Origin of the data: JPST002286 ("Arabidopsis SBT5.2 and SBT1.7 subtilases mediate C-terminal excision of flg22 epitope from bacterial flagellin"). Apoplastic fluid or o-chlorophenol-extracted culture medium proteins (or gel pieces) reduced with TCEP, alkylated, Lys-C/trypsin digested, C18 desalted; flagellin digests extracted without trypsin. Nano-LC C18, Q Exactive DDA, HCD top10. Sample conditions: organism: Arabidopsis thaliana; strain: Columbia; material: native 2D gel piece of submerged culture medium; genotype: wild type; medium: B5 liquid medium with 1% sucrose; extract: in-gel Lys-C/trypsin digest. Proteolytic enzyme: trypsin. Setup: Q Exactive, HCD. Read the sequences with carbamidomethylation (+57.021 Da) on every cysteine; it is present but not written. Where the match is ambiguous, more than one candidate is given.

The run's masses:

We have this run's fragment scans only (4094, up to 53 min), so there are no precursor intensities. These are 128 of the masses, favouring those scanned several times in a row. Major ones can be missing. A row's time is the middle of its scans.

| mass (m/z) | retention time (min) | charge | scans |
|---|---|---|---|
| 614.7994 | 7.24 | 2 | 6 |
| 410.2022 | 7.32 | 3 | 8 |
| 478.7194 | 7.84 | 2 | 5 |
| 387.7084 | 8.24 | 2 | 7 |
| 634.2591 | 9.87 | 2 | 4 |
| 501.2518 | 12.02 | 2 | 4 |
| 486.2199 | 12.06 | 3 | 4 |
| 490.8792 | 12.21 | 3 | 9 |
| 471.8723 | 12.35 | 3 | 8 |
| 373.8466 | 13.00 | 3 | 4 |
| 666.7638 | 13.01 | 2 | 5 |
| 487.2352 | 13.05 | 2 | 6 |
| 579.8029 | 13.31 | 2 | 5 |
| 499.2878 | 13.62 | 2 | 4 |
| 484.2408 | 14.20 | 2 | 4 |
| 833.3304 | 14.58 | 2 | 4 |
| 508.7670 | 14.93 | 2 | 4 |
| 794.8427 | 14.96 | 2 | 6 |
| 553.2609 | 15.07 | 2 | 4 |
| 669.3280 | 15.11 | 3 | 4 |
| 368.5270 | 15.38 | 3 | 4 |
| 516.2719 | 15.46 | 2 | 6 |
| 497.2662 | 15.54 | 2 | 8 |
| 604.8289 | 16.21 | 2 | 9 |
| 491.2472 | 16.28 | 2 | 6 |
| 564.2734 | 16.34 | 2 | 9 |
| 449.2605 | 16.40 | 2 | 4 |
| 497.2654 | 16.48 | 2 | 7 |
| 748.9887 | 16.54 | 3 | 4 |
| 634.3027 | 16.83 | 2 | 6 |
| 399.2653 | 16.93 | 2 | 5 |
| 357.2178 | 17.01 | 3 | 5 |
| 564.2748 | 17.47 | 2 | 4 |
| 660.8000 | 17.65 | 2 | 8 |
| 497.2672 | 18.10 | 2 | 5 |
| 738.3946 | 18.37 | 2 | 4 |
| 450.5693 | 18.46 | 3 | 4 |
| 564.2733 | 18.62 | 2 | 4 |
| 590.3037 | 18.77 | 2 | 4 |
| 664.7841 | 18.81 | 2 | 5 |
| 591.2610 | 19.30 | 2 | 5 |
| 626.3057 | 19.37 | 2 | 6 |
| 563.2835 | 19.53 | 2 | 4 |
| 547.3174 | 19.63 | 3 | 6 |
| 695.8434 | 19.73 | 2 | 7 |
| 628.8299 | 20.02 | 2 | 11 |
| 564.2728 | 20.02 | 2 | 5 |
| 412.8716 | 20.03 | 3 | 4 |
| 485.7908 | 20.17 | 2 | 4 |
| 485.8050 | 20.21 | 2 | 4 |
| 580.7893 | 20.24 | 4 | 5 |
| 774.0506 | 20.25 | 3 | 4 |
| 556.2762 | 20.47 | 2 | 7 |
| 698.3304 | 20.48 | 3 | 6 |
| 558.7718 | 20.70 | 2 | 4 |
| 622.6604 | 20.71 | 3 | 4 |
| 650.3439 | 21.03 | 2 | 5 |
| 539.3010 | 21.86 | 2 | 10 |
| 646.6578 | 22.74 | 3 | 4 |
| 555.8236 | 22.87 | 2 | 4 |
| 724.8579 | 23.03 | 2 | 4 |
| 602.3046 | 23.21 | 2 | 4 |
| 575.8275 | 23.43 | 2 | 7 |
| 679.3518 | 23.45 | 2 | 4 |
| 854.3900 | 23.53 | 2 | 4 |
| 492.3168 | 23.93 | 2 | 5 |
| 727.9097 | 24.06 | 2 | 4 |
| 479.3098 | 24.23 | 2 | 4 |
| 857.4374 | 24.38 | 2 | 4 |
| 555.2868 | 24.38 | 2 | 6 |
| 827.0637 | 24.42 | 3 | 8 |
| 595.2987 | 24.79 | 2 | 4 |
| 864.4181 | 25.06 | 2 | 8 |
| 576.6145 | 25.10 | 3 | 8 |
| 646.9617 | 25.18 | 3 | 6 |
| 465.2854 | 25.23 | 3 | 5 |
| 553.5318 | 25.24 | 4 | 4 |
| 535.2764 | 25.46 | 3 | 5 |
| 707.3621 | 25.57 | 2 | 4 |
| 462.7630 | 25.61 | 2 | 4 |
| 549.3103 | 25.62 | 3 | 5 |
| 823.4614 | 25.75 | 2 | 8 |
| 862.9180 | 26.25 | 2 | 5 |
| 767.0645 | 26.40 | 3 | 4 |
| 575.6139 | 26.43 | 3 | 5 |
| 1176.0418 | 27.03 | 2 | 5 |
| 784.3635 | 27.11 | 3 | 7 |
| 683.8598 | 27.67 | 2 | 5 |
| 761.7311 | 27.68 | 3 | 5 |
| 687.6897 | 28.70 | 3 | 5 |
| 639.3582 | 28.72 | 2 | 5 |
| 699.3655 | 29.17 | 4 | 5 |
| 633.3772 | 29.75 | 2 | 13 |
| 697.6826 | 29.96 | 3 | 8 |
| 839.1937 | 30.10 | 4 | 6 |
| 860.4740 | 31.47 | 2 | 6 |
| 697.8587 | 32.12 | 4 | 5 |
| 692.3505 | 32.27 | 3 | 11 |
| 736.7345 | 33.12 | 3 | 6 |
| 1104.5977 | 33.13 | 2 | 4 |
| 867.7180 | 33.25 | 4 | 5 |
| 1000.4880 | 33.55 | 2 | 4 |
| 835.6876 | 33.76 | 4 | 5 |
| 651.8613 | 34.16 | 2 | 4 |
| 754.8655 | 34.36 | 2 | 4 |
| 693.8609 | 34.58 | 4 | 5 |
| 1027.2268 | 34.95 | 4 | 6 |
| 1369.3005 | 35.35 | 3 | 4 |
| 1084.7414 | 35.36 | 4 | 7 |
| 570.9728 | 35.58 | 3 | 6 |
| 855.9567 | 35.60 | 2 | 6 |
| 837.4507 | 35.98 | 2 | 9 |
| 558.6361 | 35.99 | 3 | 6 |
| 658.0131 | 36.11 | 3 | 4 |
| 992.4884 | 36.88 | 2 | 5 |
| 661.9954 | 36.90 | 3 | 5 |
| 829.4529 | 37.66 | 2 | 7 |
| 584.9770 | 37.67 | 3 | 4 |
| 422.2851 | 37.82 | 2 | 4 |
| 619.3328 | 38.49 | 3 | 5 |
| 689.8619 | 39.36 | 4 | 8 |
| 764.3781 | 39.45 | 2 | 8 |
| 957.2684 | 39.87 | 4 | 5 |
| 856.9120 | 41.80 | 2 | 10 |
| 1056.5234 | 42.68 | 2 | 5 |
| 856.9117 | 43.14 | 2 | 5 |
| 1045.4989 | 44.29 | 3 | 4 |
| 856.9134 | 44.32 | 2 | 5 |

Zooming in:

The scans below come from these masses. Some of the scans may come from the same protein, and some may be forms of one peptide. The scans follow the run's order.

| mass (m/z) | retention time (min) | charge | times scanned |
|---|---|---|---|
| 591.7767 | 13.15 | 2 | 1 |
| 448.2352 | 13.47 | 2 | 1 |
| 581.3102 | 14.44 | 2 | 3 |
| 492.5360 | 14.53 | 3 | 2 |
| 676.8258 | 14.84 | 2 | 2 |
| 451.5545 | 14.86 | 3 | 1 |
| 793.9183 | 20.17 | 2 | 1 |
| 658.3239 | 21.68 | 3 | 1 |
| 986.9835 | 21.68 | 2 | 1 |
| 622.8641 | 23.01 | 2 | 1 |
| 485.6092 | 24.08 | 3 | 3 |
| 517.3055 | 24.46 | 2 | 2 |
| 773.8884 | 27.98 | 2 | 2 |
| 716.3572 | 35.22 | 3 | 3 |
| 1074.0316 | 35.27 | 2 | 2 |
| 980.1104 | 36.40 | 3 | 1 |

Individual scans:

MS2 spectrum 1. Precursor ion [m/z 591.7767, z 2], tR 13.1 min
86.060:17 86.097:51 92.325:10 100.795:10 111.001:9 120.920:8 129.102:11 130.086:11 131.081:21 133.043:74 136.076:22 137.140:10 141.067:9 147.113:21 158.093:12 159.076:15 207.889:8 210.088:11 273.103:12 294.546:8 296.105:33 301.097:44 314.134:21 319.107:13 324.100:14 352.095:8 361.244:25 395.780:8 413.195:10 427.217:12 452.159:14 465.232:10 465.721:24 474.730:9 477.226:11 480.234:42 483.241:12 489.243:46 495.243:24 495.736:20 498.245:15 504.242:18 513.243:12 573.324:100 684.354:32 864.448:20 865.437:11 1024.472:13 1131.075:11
Interpretation: GTCYQPDTIK [99%]
From: F16A14.5 (Q9LMH3, Arabidopsis thaliana)
Ions assigned: imm L/I at 86.097, y1-H2O+ at 129.102, y1-NH3+ at 130.086, a2+ at 131.081, imm C(cam) at 133.043, imm Y at 136.076, b2-H2O+ at 141.067, y1+ at 147.113, b2+ at 159.076, int(CY-CO) at 296.105, b3-H2O+ at 301.097, int(PDT) at 314.134, b3+ at 319.107, int(CY) at 324.100, y3+ at 361.244, int(PDTI) at 427.217, int(CYQ) at 452.159, y5+ at 573.324, y6-NH3+ at 684.354, y7+ at 864.448, y8+ at 1024.472

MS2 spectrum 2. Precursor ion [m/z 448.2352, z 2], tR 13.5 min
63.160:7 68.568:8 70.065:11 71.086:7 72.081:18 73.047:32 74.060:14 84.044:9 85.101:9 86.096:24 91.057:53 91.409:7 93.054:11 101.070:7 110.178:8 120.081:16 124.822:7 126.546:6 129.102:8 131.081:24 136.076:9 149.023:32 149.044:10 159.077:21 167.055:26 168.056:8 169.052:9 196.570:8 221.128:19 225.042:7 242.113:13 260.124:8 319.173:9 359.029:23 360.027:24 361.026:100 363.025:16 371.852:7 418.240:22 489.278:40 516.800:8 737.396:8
Interpretation: SATFAVSGR [99%]
From: Probable pectinesterase/pectinesterase inhibitor 44 (PME44, Q9SMY7, Arabidopsis thaliana) (or a close relative)
Ions assigned: imm V at 72.081, imm T at 74.060, imm F at 120.081, a2+ at 131.081, b2+ at 159.077, b3-H2O+ at 242.113, b3+ at 260.124, y3+ at 319.173, y4+ at 418.240, y5+ at 489.278, y7+ at 737.396

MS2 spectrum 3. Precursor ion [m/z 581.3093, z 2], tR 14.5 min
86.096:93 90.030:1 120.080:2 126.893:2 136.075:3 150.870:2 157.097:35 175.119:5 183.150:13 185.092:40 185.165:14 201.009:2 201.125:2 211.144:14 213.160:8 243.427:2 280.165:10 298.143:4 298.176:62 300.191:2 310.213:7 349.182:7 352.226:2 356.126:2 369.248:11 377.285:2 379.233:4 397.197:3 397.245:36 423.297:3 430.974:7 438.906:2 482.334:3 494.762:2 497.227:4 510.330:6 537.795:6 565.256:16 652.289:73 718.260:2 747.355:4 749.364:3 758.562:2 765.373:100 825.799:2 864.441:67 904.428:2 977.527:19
Interpretation: SPIVISSESSR [99%]
From: CO(2)-response secreted protease (CRSP, Q9LNU1, Arabidopsis thaliana)
Ions assigned: imm L/I at 86.096, a2+ at 157.097, y1+ at 175.119, int(PI-CO) at 183.150, b2+ at 185.092, int(IV-CO) at 185.165, int(IS) at 201.125, int(PI) at 211.144, int(IV) at 213.160, b3-H2O+ at 280.165, b3+ at 298.176, int(VIS) at 300.191, int(PIV) at 310.213, y3+ at 349.182, a4+ at 369.248, b4-H2O+ at 379.233, b4+ at 397.245, int(PIVI) at 423.297, a5+ at 482.334, b5+ at 510.330, y10++ at 537.795, y5+ at 565.256, y6+ at 652.289, y7+ at 765.373, y8+ at 864.441, y9+ at 977.527

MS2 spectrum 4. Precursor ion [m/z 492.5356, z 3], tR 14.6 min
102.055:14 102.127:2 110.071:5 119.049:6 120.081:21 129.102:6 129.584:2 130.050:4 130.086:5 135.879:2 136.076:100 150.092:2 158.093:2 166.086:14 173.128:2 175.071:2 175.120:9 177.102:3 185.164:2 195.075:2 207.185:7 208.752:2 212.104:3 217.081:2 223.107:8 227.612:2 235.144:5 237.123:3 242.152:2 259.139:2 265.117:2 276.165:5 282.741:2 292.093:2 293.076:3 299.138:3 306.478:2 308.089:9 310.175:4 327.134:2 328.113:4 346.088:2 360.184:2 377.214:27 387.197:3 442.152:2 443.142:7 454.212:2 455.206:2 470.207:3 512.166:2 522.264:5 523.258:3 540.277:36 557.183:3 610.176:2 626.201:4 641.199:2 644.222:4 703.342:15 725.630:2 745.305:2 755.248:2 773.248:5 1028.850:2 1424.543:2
Interpretation: NPDDDSEYYTTR [99%]
From: CO(2)-response secreted protease (CRSP, Q9LNU1, Arabidopsis thaliana)
Ions assigned: imm E at 102.055, y2-H2O++ at 129.584, imm Y at 136.076, y1-NH3+ at 158.093, y1+ at 175.120, b2-NH3+ at 195.075, b2+ at 212.104, int(SE) at 217.081, int(YT-CO) at 237.123, y2-NH3+ at 259.139, int(YT) at 265.117, y2+ at 276.165, a3+ at 299.138, b3+ at 327.134, int(PDD) at 328.113, int(DDD) at 346.088, y3-NH3+ at 360.184, y3+ at 377.214, b4+ at 442.152, int(PDDD) at 443.142, y4-H2O+ at 522.264, y4-NH3+ at 523.258, y4+ at 540.277, b5+ at 557.183, b6-H2O+ at 626.201, b6+ at 644.222, y5+ at 703.342, b7-H2O+ at 755.248, b7+ at 773.248

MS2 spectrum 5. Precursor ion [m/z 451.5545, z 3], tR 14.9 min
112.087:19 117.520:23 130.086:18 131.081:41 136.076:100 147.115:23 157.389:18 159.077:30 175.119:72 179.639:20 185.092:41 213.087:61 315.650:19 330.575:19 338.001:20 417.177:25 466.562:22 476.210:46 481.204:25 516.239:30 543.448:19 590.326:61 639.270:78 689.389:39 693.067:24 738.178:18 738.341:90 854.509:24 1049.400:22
Interpretation: SASGNVVVYEGDR [99%]
From: Protein disulfide isomerase-like 1-1 (PDIL1-1, Q9XI01, Arabidopsis thaliana) (or a close relative)
Ions assigned: imm R-NH3 at 112.087, a2+ at 131.081, imm Y at 136.076, b2+ at 159.077, y1+ at 175.119, b5+ at 417.177, y4+ at 476.210, b6+ at 516.239, y5+ at 639.270, y6+ at 738.341

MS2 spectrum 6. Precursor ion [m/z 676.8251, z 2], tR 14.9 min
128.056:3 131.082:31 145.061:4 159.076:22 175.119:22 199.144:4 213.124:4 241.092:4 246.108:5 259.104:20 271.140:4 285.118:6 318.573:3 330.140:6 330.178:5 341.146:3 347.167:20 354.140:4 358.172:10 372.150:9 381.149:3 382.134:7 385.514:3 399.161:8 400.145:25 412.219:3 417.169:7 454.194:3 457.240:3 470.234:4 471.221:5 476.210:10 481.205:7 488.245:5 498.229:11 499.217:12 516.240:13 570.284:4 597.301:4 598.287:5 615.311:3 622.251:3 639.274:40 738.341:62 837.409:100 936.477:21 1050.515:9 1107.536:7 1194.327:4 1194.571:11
The same neutral mass as scan 5, in a different charge state and at about the same time. Shared peaks include scan 5's b2+, b5+, b6+, y1+, y4+, y5+ and y6+.
Interpretation: SASGNVVVYEGDR [99%]
From: Protein disulfide isomerase-like 1-1 (PDIL1-1, Q9XI01, Arabidopsis thaliana) (or a close relative)
Ions assigned: a2+ at 131.082, int(SG) at 145.061, b2+ at 159.076, y1+ at 175.119, int(VV) at 199.144, int(SGN-H2O) at 241.092, b3+ at 246.108, int(SGN) at 259.104, int(GNV) at 271.140, b4-H2O+ at 285.118, y3-NH3+ at 330.140, y3+ at 347.167, int(SGNV) at 358.172, b5-H2O+ at 399.161, b5-NH3+ at 400.145, b5+ at 417.169, y4+ at 476.210, a6+ at 488.245, b6-H2O+ at 498.229, b6-NH3+ at 499.217, b6+ at 516.240, b7-H2O+ at 597.301, b7-NH3+ at 598.287, b7+ at 615.311, y5-NH3+ at 622.251, y5+ at 639.274, y6+ at 738.341, y7+ at 837.409, y8+ at 936.477, y9+ at 1050.515, y10+ at 1107.536, y11+ at 1194.571

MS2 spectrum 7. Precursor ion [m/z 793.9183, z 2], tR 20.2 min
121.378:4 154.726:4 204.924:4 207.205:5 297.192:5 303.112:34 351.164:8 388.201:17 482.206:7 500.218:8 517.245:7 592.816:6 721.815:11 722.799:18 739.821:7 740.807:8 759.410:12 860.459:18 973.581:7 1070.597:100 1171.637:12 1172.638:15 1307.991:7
Interpretation: MGNITPLTGTQGQIR [90%]
From: Peroxidase 32 (PER32, Q9LHB9, Arabidopsis thaliana)
Ions assigned: b3+ at 303.112, b5-NH3+ at 500.218, b5+ at 517.245, y7+ at 759.410, y8+ at 860.459, y10+ at 1070.597, y11+ at 1171.637, y11+ isotope at 1172.638

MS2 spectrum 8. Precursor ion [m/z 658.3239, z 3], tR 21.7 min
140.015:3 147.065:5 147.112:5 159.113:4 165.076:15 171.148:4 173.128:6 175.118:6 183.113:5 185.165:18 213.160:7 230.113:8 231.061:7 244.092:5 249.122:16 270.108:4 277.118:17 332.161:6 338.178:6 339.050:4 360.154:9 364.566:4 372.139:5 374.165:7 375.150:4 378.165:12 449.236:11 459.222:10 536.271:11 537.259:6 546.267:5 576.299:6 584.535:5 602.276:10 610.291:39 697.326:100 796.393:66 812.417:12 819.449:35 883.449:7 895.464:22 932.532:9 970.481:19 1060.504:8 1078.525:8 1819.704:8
Interpretation: FETVVSGETQVVSGTNYR [99%]
From: Cysteine proteinase inhibitor 5 (CYS5, Q41916, Arabidopsis thaliana)
Ions assigned: y1+ at 175.118, int(TQ) at 230.113, a2+ at 249.122, b2+ at 277.118, y2+ at 338.178, b3-H2O+ at 360.154, int(SGET) at 375.150, b3+ at 378.165, b4-H2O+ at 459.222, b5+ at 576.299, y5+ at 610.291, y6+ at 697.326, y7+ at 796.393, y8+ at 895.464, b10-H2O+ at 1060.504

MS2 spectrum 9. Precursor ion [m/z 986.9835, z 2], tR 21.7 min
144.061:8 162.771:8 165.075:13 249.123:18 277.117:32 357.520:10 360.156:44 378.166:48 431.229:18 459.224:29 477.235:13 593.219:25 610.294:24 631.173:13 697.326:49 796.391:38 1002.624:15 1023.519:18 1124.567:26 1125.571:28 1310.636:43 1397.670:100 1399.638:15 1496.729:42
Same neutral mass as scan 8, in a different charge state and at about the same time. The peaks in common include scan 8's b2+, b3+, y5+, y6+ and y7+.
Interpretation: FETVVSGETQVVSGTNYR [99%]
From: Cysteine proteinase inhibitor 5 (CYS5, Q41916, Arabidopsis thaliana)
Ions assigned: a2+ at 249.123, b2+ at 277.117, b3-H2O+ at 360.156, b3+ at 378.166, b4-H2O+ at 459.224, b4+ at 477.235, y5+ at 610.294, y6+ at 697.326, y7+ at 796.391, y9+ at 1023.519, y10+ at 1124.567, y10+ isotope at 1125.571, y12+ at 1310.636, y13+ at 1397.670, y14+ at 1496.729

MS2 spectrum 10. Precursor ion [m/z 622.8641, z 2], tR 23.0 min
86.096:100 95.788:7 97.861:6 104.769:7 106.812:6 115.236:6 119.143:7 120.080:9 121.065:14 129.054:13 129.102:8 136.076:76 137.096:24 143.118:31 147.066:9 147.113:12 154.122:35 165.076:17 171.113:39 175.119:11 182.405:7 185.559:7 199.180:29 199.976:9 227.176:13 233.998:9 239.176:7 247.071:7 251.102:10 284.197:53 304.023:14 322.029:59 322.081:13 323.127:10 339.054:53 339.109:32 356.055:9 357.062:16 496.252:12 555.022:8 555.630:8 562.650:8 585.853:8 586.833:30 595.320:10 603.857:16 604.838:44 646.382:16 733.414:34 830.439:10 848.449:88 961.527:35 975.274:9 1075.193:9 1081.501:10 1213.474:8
Interpretation: GILIDSGTVITR [99%]
From: At1g79720 (At1g79720, Q8RX60, Arabidopsis thaliana)
Ions assigned: imm L/I at 86.096, a2+ at 143.118, b2+ at 171.113, y1+ at 175.119, b3+ at 284.197, y6+ at 646.382, y7+ at 733.414, y8-H2O+ at 830.439, y8+ at 848.449, y9+ at 961.527

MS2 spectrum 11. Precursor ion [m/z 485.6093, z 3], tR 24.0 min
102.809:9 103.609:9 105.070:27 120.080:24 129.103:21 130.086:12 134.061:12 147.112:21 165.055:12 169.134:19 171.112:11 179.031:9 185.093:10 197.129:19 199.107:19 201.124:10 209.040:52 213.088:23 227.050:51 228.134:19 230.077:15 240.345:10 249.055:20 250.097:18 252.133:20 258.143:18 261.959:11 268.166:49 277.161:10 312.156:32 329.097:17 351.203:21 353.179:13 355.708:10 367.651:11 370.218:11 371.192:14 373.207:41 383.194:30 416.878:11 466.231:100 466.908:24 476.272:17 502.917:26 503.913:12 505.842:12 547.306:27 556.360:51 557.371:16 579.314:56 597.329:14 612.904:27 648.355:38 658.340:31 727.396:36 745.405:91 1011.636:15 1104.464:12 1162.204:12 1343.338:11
Interpretation: DPVATILPTATVEK [99%]
From: CO(2)-response secreted protease (CRSP, Q9LNU1, Arabidopsis thaliana)
Ions assigned: y1-H2O+ at 129.103, y1-NH3+ at 130.086, y1+ at 147.112, int(PV-CO) at 169.134, int(VA) at 171.112, a2+ at 185.093, int(PV) at 197.129, int(PT) at 199.107, int(TV) at 201.124, b2+ at 213.088, y2-H2O+ at 258.143, int(PVA) at 268.166, b3+ at 312.156, int(PTAT) at 371.192, y7++ at 373.207, b4+ at 383.194, b5-H2O+ at 466.231, y4+ at 476.272, y5+ at 547.306, b6-H2O+ at 579.314, b6+ at 597.329, y6+ at 648.355, y7-H2O+ at 727.396, y7+ at 745.405

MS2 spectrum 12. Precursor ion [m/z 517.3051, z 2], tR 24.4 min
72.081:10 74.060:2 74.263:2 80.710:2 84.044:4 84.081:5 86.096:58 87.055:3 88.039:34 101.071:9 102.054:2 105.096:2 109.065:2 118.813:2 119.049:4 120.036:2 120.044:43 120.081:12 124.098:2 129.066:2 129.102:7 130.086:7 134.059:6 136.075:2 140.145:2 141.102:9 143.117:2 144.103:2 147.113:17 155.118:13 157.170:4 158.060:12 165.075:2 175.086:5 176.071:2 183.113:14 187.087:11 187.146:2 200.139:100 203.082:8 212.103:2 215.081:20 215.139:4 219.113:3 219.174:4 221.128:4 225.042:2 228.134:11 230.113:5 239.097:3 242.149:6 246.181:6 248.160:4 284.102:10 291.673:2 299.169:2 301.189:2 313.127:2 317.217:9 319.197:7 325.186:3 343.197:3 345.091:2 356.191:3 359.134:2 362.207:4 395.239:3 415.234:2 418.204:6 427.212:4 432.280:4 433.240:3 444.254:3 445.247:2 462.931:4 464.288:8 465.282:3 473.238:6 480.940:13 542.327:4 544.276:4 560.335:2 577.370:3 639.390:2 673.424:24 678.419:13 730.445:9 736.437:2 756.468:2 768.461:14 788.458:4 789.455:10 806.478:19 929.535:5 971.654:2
Interpretation: NIQTLFAVK [99%]
From: LysM domain-containing GPI-anchored protein 2 (LYM2, O23006, Arabidopsis thaliana)
Ions assigned: imm V at 72.081, imm T at 74.060, imm Q-NH3 at 84.044, imm K-NH3 at 84.081, imm L/I at 86.096, a1+ at 87.055, imm Q at 101.071, imm F at 120.081, y1-H2O+ at 129.102, y1-NH3+ at 130.086, y1+ at 147.113, int(TL-CO) at 187.146, a2+ at 200.139, int(QT-H2O) at 212.103, int(TL) at 215.139, int(FA) at 219.113, b2+ at 228.134, int(QT) at 230.113, int(IQ) at 242.149, y2+ at 246.181, y3+ at 317.217, int(IQT-H2O) at 325.186, int(IQT) at 343.197, b3+ at 356.191, int(TLF) at 362.207, y4+ at 464.288, y5+ at 577.370, y6+ at 678.419, y7-NH3+ at 789.455, y7+ at 806.478

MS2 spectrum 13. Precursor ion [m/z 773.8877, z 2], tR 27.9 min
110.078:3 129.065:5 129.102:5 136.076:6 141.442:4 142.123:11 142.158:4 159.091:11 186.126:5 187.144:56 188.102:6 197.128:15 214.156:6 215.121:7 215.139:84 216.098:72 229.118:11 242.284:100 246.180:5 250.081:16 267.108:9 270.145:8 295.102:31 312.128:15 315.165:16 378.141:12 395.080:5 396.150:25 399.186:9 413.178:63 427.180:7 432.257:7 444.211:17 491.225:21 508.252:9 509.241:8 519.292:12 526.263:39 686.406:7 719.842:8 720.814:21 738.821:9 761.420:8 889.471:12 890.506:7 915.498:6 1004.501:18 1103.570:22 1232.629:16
Interpretation: TNVEVDQIESWVK [99%]
From: Protein disulfide isomerase-like 1-1 (PDIL1-1, Q9XI01, Arabidopsis thaliana)
Ions assigned: y1-H2O+ at 129.102, imm W at 159.091, a2+ at 188.102, b2+ at 216.098, y2+ at 246.180, b3+ at 315.165, b4-NH3+ at 427.180, y3+ at 432.257, b4+ at 444.211, y4+ at 519.292, y6+ at 761.420, y7+ at 889.471, y8+ at 1004.501, y9+ at 1103.570, y10+ at 1232.629

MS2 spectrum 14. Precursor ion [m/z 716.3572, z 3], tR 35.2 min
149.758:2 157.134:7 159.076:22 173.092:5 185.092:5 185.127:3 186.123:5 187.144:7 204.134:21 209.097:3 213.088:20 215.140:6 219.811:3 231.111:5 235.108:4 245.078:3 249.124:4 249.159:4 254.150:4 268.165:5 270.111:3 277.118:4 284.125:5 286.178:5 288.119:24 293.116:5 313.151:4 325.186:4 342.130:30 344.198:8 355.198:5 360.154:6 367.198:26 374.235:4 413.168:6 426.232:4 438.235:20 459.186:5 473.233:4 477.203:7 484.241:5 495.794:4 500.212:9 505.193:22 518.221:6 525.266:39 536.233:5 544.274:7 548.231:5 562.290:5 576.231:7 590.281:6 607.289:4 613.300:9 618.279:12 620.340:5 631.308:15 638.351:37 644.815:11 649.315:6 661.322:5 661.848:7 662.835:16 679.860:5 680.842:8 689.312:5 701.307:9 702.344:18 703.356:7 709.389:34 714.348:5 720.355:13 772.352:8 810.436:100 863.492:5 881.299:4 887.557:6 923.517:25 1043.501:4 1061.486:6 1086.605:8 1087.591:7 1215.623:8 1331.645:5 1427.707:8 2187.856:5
Interpretation: SAEFTLAPDEYITALSAYGK [99%]
From: Jacalin-related lectin 34 (JAL34, O04310, Arabidopsis thaliana)
Ions assigned: int(LA-CO) at 157.134, b2+ at 159.076, int(TA) at 173.092, int(PD-CO) at 185.092, int(LA) at 185.127, y2-H2O+ at 186.123, int(TL-CO) at 187.144, y2+ at 204.134, int(PD) at 213.088, int(TL) at 215.140, int(FT-H2O) at 231.111, int(AY) at 235.108, int(DE) at 245.078, int(FT) at 249.124, int(TLA-H2O) at 268.165, b3-H2O+ at 270.111, int(EF) at 277.118, int(APD) at 284.125, int(TLA) at 286.178, b3+ at 288.119, int(EY) at 293.116, int(PDE) at 342.130, y7++ at 355.198, y3+ at 367.198, int(APDE) at 413.168, y4+ at 438.235, int(PDEY) at 505.193, b5-H2O+ at 518.221, y5+ at 525.266, b5+ at 536.233, int(PDEYI) at 618.279, y6-H2O+ at 620.340, b6-H2O+ at 631.308, y6+ at 638.351, b6+ at 649.315, b7-H2O+ at 702.344, y7+ at 709.389, b7+ at 720.355, y8+ at 810.436, y9+ at 923.517, b10+ at 1061.486, y11+ at 1215.623, y13+ at 1427.707

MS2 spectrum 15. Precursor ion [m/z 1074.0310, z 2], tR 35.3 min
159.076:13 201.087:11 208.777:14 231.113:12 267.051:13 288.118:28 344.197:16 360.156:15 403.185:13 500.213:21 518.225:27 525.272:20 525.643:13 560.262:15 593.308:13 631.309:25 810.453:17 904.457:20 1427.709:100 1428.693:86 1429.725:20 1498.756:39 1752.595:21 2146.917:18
The same neutral mass as scan 14, at another charge and at about the same time. The peaks in common include scan 14's b2+, b3+, y5+ and y13+.
Interpretation: SAEFTLAPDEYITALSAYGK [90%]
From: Jacalin-related lectin 34 (JAL34, O04310, Arabidopsis thaliana)
Ions assigned: b2+ at 159.076, int(AE) at 201.087, b3+ at 288.118, b5-H2O+ at 518.225, y5+ at 525.272, b6-H2O+ at 631.309, y13+ at 1427.709, y14+ at 1498.756

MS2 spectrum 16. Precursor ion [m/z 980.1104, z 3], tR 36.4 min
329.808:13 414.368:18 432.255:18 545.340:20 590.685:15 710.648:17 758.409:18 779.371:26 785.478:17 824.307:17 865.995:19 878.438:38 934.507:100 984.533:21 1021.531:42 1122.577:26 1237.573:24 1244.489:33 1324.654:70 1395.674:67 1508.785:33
Interpretation: CSYQSFDVEQWLASDTSPYELSAVR [90%]
From: PLAT domain-containing protein 2 (PLAT2, Q9SIE7, Arabidopsis thaliana)
Ions assigned: y4+ at 432.255, y5+ at 545.340, y8+ at 934.507, y9+ at 1021.531, y10+ at 1122.577, b10+ at 1244.489, y13+ at 1395.674

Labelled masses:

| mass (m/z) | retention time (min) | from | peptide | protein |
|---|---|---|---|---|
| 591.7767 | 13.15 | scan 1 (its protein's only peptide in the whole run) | GTCYQPDTIK | F16A14.5 (Q9LMH3) (rests on one peptide) |
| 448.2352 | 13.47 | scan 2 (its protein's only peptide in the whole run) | SATFAVSGR | PME44 (or a close relative) (rests on one peptide) |
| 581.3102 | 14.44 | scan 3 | SPIVISSESSR | CRSP |
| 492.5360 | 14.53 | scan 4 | NPDDDSEYYTTR | CRSP |
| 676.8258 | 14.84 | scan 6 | SASGNVVVYEGDR | PDIL1-1 (or a close relative) |
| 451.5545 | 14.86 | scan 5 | SASGNVVVYEGDR | PDIL1-1 (or a close relative) |
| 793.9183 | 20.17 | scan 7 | MGNITPLTGTQGQIR | PER32 |
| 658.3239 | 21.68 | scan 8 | FETVVSGETQVVSGTNYR | CYS5 |
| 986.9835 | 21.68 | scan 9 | FETVVSGETQVVSGTNYR | CYS5 |
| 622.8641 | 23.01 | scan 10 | GILIDSGTVITR | At1g79720 (Q8RX60) |
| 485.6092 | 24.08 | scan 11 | DPVATILPTATVEK | CRSP |
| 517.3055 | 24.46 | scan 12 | NIQTLFAVK | LYM2 |
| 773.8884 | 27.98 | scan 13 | TNVEVDQIESWVK | PDIL1-1 |
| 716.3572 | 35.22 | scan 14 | SAEFTLAPDEYITALSAYGK | JAL34 |
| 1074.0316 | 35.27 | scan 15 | SAEFTLAPDEYITALSAYGK | JAL34 |
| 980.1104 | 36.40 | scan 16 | CSYQSFDVEQWLASDTSPYELSAVR | PLAT2 |

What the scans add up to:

- Scans 3, 4 and 11: 3 peptides of CO(2)-response secreted protease (CRSP, Q9LNU1, Arabidopsis thaliana). These scans cover residues 194-205, 471-484 and 757-767 of its 769 residues.
- Scans 5, 6 and 13: 2 peptides of Protein disulfide isomerase-like 1-1 (PDIL1-1, Q9XI01, Arabidopsis thaliana). These scans cover residues 340-352 and 456-468 of its 501 residues. 1 of the peptides could also come from a close relative.